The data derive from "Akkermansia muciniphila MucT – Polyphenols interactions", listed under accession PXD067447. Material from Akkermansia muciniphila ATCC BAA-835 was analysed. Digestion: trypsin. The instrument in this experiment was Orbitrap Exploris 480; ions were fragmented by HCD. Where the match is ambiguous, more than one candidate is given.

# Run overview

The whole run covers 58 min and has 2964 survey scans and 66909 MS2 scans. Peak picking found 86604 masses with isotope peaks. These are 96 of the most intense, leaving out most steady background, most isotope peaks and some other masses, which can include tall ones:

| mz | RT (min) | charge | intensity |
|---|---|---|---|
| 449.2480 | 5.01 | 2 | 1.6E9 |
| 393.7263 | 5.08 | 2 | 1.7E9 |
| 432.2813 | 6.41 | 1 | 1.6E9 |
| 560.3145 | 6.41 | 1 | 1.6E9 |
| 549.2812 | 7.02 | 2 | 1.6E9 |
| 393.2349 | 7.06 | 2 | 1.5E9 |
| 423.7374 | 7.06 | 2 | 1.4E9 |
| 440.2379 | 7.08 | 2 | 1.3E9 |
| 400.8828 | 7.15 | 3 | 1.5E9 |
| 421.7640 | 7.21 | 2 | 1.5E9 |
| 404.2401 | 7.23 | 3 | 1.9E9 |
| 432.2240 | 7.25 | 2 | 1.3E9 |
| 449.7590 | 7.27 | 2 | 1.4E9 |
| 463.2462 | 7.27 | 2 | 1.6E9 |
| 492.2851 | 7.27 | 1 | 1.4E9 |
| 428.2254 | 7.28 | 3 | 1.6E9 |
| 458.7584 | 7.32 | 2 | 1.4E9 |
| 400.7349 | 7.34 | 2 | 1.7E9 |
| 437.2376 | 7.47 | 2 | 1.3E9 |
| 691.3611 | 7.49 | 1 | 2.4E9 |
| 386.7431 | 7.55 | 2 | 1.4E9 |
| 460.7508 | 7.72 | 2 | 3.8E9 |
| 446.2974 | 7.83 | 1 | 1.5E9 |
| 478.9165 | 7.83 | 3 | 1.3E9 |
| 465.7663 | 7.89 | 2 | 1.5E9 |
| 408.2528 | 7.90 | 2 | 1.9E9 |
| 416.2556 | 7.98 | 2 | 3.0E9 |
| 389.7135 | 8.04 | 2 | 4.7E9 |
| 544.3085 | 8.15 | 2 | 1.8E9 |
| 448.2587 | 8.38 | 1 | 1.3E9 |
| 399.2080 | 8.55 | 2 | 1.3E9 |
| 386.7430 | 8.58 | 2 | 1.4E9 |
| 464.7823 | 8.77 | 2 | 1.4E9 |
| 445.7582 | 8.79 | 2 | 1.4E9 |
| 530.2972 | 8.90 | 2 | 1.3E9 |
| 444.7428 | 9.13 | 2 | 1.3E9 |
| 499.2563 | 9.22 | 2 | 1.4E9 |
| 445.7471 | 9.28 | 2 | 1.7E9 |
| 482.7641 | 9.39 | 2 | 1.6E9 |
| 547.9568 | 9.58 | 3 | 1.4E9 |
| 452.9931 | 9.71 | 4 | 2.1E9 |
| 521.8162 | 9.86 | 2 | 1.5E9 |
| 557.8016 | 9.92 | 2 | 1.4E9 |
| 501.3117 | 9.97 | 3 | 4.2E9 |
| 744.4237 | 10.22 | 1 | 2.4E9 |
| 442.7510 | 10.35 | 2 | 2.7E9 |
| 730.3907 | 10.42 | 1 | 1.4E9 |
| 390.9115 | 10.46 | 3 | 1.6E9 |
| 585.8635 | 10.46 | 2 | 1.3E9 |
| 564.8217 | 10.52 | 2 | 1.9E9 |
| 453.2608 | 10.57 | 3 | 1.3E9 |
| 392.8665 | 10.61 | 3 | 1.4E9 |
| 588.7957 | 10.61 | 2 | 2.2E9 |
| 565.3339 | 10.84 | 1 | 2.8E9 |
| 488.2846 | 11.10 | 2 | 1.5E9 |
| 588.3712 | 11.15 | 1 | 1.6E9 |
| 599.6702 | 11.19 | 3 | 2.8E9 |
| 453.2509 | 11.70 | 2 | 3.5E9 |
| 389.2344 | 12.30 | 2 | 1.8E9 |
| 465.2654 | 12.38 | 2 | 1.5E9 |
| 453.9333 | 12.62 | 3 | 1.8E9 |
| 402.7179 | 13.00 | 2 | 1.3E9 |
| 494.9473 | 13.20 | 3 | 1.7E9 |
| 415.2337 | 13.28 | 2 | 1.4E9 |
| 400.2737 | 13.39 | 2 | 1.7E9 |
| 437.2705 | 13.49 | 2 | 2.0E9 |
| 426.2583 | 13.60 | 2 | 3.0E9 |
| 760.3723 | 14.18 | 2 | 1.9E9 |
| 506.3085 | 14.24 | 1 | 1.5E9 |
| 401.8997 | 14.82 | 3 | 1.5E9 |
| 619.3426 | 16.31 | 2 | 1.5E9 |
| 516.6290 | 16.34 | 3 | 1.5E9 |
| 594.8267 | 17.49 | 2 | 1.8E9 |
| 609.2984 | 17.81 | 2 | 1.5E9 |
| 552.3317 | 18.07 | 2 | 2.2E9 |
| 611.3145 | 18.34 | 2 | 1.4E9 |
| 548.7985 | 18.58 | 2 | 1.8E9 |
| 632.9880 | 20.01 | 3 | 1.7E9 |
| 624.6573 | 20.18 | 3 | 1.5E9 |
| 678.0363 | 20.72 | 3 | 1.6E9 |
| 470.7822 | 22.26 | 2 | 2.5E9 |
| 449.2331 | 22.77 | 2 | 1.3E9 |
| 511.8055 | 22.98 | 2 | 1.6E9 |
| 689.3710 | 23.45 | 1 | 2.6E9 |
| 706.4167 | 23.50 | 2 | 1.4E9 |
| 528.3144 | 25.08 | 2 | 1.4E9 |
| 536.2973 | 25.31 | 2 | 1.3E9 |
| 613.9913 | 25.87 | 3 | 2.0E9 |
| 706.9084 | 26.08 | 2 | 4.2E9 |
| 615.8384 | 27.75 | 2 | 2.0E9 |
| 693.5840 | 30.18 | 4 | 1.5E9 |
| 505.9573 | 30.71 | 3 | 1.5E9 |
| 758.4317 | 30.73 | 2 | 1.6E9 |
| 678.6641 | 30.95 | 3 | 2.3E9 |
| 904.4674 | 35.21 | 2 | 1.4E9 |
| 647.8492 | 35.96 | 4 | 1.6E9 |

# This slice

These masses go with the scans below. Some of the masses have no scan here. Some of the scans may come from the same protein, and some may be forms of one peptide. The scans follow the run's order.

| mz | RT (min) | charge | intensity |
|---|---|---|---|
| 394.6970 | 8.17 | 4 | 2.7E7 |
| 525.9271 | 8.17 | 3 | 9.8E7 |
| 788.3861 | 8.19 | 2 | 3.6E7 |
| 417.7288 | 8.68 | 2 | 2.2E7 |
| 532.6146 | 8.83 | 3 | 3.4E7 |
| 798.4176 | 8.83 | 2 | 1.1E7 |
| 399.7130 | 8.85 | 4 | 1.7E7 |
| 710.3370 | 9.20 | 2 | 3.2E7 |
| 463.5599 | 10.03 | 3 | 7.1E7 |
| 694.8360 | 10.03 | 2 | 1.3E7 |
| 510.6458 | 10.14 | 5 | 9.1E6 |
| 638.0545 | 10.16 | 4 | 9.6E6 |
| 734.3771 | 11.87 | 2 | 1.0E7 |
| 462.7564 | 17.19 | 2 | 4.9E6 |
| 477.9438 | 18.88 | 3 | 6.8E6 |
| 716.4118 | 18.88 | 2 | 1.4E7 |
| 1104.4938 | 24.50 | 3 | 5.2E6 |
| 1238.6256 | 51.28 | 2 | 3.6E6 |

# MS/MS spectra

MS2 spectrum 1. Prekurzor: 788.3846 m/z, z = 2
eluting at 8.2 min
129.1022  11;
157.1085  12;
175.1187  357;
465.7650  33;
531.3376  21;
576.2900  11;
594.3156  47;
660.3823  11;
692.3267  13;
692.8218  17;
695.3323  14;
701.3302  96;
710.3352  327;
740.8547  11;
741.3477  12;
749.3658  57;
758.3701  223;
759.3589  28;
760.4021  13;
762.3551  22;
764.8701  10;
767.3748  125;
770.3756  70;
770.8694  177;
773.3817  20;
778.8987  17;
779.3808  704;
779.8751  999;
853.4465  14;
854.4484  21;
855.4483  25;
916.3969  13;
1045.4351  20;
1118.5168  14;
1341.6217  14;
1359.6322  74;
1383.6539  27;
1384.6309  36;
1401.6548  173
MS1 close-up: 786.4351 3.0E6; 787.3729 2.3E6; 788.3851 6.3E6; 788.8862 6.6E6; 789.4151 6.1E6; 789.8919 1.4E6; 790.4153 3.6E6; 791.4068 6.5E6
Proposed peptide: QMEQENRESLRR, very likely
Assignments: 157.1085: y1-H2O+, 175.1187: y1+, 465.7650: y7++, 531.3376: y4+, 594.3156: y9++, 660.3823: y5+, 692.3267: b11-H2O++, 692.8218: b11-NH3++, 701.3302: b11++, 779.3808: precursor-H2O++, 779.8751: precursor-NH3++, 916.3969: b7+, 1045.4351: b8+, 1383.6539: b11-H2O+, 1384.6309: b11-NH3+, 1401.6548: b11+

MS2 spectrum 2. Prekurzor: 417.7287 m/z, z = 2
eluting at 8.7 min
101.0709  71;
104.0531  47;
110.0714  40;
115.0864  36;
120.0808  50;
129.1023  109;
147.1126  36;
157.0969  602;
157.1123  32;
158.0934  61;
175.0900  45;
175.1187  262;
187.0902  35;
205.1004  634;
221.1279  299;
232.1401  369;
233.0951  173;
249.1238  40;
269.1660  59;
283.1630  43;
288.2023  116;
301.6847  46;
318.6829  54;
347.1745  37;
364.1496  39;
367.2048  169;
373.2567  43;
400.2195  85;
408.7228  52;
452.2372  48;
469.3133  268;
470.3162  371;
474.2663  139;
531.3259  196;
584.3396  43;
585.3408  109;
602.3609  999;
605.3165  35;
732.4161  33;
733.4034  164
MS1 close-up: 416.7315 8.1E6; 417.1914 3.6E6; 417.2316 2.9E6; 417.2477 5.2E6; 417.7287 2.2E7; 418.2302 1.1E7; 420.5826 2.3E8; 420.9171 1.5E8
Proposed peptide: TMADIRK, very likely
Assignments: 104.0531: imm. M, 129.1023: y1-H2O+, 147.1126: y1+, 205.1004: a2+, 233.0951: b2+, 301.6847: y5++, 367.2048: y6++, 408.7228: precursor-H2O++, 531.3259: y4+, 585.3408: y5-NH3+, 602.3609: y5+, 733.4034: y6+

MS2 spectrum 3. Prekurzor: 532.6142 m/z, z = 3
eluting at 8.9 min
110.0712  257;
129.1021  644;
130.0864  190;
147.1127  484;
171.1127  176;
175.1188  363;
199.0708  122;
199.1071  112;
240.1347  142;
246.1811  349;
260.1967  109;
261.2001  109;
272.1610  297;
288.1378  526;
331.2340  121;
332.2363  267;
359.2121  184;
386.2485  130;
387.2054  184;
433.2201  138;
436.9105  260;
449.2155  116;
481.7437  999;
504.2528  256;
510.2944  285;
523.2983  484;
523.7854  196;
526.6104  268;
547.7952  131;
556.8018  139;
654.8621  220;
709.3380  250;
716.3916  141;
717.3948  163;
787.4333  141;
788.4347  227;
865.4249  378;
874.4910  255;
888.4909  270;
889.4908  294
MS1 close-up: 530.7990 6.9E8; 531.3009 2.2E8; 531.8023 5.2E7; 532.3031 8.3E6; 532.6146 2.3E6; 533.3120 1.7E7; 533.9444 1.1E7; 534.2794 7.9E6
Proposed peptide: ESAPVHTPHGTVHVK, very likely
Assignments: 110.0712: imm. H, 129.1021: y1-H2O+, 130.0864: y1-NH3+, 147.1127: y1+, 199.0708: b2-H2O+, 246.1811: y2+, 436.9105: y12+++, 526.6104: precursor-H2O+++, 547.7952: y10-H2O++, 556.8018: y10++, 654.8621: y12++, 874.4910: y8+

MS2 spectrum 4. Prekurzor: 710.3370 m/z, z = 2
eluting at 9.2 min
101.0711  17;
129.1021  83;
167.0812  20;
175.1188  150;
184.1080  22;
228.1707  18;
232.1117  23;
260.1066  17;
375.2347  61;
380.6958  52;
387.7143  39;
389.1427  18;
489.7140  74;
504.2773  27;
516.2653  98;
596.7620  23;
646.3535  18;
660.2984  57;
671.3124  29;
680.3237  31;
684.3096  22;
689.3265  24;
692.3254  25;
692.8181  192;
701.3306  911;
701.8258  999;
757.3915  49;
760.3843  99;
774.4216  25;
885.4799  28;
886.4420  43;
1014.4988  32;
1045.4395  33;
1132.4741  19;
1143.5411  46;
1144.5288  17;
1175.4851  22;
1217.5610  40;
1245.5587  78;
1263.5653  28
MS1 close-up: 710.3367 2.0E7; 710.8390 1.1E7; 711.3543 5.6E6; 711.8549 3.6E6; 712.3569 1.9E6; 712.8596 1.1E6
Against scan 1, the neutral mass is about 156.10 Da lighter. Recurring here: that scan's b8+ and y1+. Moved by the same mass, divided by the ion's charge: that scan's b11+ to 1245.5587 (b10+ here), y4+ to 375.2347 (y3+ here), y5+ to 504.2773 (y4+ here), y7++ to 387.7143 (y6++ here), y9++ to 516.2653 (y8++ here).
Proposed peptide: QMEQENRESLR, near certain
Assignments: 101.0711: a1+, 175.1188: y1+, 232.1117: a2+, 260.1066: b2+, 375.2347: y3+, 387.7143: y6++, 504.2773: y4+, 516.2653: y8++, 701.3306: precursor-H2O++, 701.8258: precursor-NH3++, 757.3915: y6-NH3+, 774.4216: y6+, 886.4420: y7-NH3+, 1014.4988: y8-NH3+, 1045.4395: b8+, 1132.4741: b9+, 1143.5411: y9-NH3+, 1217.5610: a10+, 1245.5587: b10+

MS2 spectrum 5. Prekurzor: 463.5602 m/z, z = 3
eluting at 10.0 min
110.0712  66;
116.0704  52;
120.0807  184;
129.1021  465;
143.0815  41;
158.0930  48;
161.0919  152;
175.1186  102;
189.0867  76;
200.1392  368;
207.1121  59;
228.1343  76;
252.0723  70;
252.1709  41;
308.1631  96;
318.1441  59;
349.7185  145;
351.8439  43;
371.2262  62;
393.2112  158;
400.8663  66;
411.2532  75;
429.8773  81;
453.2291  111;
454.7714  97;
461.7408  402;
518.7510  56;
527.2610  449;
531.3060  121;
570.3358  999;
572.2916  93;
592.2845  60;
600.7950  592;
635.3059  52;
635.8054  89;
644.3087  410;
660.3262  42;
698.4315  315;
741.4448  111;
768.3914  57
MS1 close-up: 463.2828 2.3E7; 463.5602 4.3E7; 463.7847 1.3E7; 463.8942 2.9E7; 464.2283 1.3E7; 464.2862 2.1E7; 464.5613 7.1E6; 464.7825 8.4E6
Proposed peptide: TSFMHGRPHYR, near certain
Assignments: 110.0712: imm. H, 120.0807: imm. F, 158.0930: y1-NH3+, 161.0919: a2+, 175.1186: y1+, 189.0867: b2+, 308.1631: a3+, 318.1441: b3-H2O+, 351.8439: y8+++, 393.2112: y6++, 400.8663: y9+++, 429.8773: y10+++, 453.2291: y7-NH3++, 461.7408: y7++, 518.7510: y8-NH3++, 527.2610: y8++, 572.2916: y4+, 592.2845: y9-NH3++, 600.7950: y9++, 635.3059: y10-H2O++, 644.3087: y10++, 768.3914: y6-NH3+

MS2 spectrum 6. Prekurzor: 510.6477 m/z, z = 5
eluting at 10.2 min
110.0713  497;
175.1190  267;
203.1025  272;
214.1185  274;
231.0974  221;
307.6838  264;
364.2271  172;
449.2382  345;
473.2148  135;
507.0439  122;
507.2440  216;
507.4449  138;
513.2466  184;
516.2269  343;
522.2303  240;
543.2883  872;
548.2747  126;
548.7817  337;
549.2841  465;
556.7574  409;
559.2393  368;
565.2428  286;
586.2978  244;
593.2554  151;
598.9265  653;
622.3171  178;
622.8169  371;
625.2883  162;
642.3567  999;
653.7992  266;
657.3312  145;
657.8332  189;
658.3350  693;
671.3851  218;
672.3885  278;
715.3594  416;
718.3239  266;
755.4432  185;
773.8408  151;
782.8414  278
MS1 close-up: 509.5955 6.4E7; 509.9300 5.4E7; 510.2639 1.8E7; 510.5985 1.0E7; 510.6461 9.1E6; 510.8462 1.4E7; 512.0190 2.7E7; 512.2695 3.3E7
Proposed peptide: GTRIDVLTEEEGHSGSSHAHHHR, near certain
Assignments: 110.0713: imm. H, 175.1190: y1+, 203.1025: internal TE-CO, 231.0974: internal TE, 449.2382: y3+, 507.0439: precursor-H2O^5, 507.2440: precursor-NH3^5, 507.4449: precursor-NH3^5 M+1, 513.2466: y9++, 522.2303: y14+++, 543.2883: b5+, 548.7817: b10-H2O++, 549.2841: b10-NH3++, 556.7574: y10++, 565.2428: y15+++, 586.2978: y4+, 598.9265: y16+++, 622.3171: b11++, 625.2883: y11++, 642.3567: b6+, 653.7992: y12++, 657.3312: y5+, 718.3239: y13++, 755.4432: b7+, 773.8408: y14-H2O++, 782.8414: y14++

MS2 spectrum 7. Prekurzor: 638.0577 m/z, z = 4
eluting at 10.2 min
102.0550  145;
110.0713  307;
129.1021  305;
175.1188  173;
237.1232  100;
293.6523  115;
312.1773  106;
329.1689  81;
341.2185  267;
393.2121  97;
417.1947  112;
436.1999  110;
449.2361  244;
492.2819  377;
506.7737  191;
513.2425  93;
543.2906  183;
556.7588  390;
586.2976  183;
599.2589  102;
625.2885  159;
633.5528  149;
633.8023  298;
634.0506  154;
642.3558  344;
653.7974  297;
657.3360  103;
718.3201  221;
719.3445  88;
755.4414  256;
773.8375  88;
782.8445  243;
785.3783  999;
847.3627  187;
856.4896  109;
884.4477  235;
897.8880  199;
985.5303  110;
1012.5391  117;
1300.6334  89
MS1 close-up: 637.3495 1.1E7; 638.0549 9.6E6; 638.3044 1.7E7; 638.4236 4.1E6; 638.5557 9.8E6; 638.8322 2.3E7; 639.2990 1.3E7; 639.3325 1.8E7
The same neutral mass as scan 6, at another charge and at about the same time. The peaks in common include scan 6's y4+, y5+, y9++, y10++, y11++, y12++, y13++ and y14++.
Proposed peptide: GTRIDVLTEEEGHSGSSHAHHHR, near certain
Assignments: 102.0550: imm. E, 110.0713: imm. H, 175.1188: y1+, 293.6523: y4++, 312.1773: y2+, 329.1689: y5++, 417.1947: y11+++, 436.1999: y12+++, 449.2361: y3+, 513.2425: y9++, 543.2906: b5+, 556.7588: y10++, 586.2976: y4+, 625.2885: y11++, 633.5528: precursor-H2O++++, 633.8023: precursor-NH3++++, 634.0506: precursor-NH3++++ M+1, 642.3558: b6+, 653.7974: y12++, 657.3360: y5+, 718.3201: y13++, 719.3445: b13++, 755.4414: b7+, 773.8375: y14-H2O++, 782.8445: y14++, 847.3627: y15++, 856.4896: b8+, 897.8880: y16++, 985.5303: b9+, 1300.6334: b12+
Probably mixed in: TYKVPENSPGGK/2 at m/z 638.83, with 393.2121: b3+, 492.2819: b4+, 785.3783: y8+, 884.4477: y9+, 1012.5391: y10+

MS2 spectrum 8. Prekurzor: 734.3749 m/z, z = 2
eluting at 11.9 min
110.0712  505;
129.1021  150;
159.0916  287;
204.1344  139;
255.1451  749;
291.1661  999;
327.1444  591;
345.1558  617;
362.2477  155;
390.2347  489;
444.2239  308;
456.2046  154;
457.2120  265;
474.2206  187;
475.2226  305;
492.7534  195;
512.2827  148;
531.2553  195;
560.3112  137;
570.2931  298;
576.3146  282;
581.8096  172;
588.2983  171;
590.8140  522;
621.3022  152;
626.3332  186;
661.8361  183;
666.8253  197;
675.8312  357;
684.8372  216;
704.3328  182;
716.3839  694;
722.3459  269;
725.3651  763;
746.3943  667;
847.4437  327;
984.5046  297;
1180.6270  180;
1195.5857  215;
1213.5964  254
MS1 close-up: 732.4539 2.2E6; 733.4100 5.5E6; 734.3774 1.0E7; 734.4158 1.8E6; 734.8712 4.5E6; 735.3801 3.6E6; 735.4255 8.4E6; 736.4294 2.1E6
Relative to scan 3, the neutral mass is about 128.09 Da lighter. Moved by the same mass, divided by the ion's charge: that scan's y8+ to 746.3943 (y7+ here), y10++ to 492.7534 (y9++ here), y12++ to 590.8140 (y11++ here).
Proposed peptide: ESAPVHTPHGTVHV, near certain
Assignments: 110.0712: imm. H, 255.1451: y2+, 492.7534: y9++, 512.2827: y5+, 581.8096: y11-H2O++, 590.8140: y11++, 621.3022: b6+, 626.3332: y12++, 666.8253: b13-H2O++, 675.8312: b13++, 704.3328: b7-H2O+, 722.3459: b7+, 725.3651: precursor-H2O++, 746.3943: y7+, 847.4437: y8+, 984.5046: y9+, 1180.6270: y11+, 1195.5857: b12-H2O+, 1213.5964: b12+

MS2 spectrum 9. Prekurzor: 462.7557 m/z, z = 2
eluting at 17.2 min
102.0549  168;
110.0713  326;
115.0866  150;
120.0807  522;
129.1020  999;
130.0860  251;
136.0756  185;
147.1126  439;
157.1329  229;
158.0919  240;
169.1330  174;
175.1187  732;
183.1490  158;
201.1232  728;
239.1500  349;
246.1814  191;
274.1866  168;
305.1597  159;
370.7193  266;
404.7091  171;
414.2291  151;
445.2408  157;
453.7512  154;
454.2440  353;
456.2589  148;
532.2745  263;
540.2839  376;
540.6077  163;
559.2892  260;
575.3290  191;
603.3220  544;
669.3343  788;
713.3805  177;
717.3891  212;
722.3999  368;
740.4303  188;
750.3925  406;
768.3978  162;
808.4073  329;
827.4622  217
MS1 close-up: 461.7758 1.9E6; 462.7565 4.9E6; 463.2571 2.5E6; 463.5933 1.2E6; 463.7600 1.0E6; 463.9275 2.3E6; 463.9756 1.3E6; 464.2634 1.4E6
Proposed peptide: VREAFFR, near certain
Assignments: 102.0549: imm. E, 120.0807: imm. F, 158.0919: y1-NH3+, 175.1187: y1+, 239.1500: b2-NH3+, 305.1597: y2-NH3+, 404.7091: y6-NH3++, 453.7512: precursor-H2O++, 454.2440: precursor-NH3++, 456.2589: b4+, 575.3290: a5+, 603.3220: b5+, 669.3343: y5+, 722.3999: a6+, 750.3925: b6+, 808.4073: y6-NH3+

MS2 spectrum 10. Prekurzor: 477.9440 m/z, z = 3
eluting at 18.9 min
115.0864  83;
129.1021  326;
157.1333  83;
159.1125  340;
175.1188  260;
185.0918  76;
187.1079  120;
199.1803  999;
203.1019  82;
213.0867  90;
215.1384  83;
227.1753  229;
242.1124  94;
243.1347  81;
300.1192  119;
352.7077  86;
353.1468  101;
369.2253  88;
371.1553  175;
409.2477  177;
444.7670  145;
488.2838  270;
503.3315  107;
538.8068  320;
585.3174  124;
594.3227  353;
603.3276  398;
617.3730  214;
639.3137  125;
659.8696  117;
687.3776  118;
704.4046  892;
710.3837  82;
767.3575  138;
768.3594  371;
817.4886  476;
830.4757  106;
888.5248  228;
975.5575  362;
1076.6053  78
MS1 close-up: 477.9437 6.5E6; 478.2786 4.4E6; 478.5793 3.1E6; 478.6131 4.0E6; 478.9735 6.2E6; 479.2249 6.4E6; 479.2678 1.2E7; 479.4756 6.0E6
Proposed peptide: LIETSALSNTVKR, near certain
Assignments: 175.1188: y1+, 199.1803: a2+, 215.1384: internal IE-CO, 227.1753: b2+, 243.1347: internal IE, 352.7077: y6++, 409.2477: y7++, 444.7670: y8++, 488.2838: y9++, 503.3315: y4+, 538.8068: y10++, 594.3227: y11-H2O++, 603.3276: y11++, 617.3730: y5+, 659.8696: y12++, 687.3776: y6-NH3+, 704.4046: y6+, 817.4886: y7+, 888.5248: y8+, 975.5575: y9+, 1076.6053: y10+

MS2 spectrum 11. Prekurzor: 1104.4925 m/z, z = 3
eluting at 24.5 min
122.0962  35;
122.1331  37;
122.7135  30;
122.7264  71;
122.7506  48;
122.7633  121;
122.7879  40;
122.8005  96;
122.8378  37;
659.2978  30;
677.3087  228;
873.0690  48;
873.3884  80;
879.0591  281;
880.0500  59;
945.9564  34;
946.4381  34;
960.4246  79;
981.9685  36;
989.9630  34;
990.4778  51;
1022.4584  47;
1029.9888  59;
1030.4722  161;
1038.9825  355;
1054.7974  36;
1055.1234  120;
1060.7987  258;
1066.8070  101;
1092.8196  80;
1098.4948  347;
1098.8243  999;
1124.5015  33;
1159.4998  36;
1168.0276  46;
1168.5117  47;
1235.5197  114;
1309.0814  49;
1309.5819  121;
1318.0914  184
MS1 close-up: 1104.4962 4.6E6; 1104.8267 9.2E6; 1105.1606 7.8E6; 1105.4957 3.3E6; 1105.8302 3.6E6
Proposed peptide: QMEQENRESLRRFGEADGMSPADGTGSQDL, toss-up
Assignments: 659.2978: y7-H2O+, 677.3087: y7+, 945.9564: b15++, 960.4246: y10+, 1029.9888: b17-H2O++, 1030.4722: b17-NH3++, 1038.9825: b17++, 1098.4948: precursor-H2O+++, 1098.8243: precursor-NH3+++, 1124.5015: b19-NH3++, 1168.0276: b20-NH3++, 1235.5197: y13+, 1309.0814: b23-H2O++, 1309.5819: b23-NH3++, 1318.0914: b23++

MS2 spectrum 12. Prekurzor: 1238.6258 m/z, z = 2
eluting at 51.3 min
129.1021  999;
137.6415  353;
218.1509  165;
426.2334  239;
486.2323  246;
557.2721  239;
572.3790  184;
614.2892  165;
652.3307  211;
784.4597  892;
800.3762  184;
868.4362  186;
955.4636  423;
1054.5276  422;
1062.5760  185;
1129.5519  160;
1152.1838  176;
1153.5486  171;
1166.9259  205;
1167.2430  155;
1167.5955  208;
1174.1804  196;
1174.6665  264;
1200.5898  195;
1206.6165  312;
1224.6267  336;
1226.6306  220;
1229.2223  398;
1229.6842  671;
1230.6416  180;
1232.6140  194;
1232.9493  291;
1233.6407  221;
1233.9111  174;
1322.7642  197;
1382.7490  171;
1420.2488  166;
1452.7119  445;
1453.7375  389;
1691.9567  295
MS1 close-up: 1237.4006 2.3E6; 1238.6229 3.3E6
Proposed peptide: unknown

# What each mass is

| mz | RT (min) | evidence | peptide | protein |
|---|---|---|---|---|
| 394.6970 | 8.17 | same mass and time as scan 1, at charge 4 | QMEQENRESLRR | Uncharacterized protein (B2UKU5) |
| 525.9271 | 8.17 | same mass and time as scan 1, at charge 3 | QMEQENRESLRR | Uncharacterized protein (B2UKU5) |
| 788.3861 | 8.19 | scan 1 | QMEQENRESLRR | Uncharacterized protein (B2UKU5) |
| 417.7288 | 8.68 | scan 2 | TMADIRK | larC |
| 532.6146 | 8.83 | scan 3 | ESAPVHTPHGTVHVK | larC |
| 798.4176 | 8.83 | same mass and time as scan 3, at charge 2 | ESAPVHTPHGTVHVK | larC |
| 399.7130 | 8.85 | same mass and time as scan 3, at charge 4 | ESAPVHTPHGTVHVK | larC |
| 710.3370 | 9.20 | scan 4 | QMEQENRESLR | Uncharacterized protein (B2UKU5) |
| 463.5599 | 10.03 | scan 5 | TSFMHGRPHYR | larC |
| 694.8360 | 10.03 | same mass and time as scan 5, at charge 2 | TSFMHGRPHYR | larC |
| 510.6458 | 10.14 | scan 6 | GTRIDVLTEEEGHSGSSHAHHHR | larC |
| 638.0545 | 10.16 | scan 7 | GTRIDVLTEEEGHSGSSHAHHHR | larC |
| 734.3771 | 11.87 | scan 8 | ESAPVHTPHGTVHV | larC |
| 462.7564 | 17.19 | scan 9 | VREAFFR | larC |
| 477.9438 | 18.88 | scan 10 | LIETSALSNTVKR | larC |
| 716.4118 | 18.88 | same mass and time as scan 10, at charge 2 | LIETSALSNTVKR | larC |
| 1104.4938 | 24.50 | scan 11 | QMEQENRESLRRFGEADGMSPADGTGSQDL (uncertain) | Uncharacterized protein (B2UKU5), if the peptide is right |
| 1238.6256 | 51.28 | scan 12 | not assigned | - |

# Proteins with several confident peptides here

- Scans 1 and 4: 2 peptides of Uncharacterized protein (Amuc_1394, B2UKU5). These scans cover residues 122-133 of its 151 residues. Scan 11 may belong here too.
- Scans 2, 3, 5, 6, 7, 8, 9 and 10: 7 peptides of Pyridinium-3,5-bisthiocarboxylic acid mononucleotide nickel insertion protein (larC, B2ULM9). These scans cover residues 58-100, 315-321 and 341-366 of its 406 residues.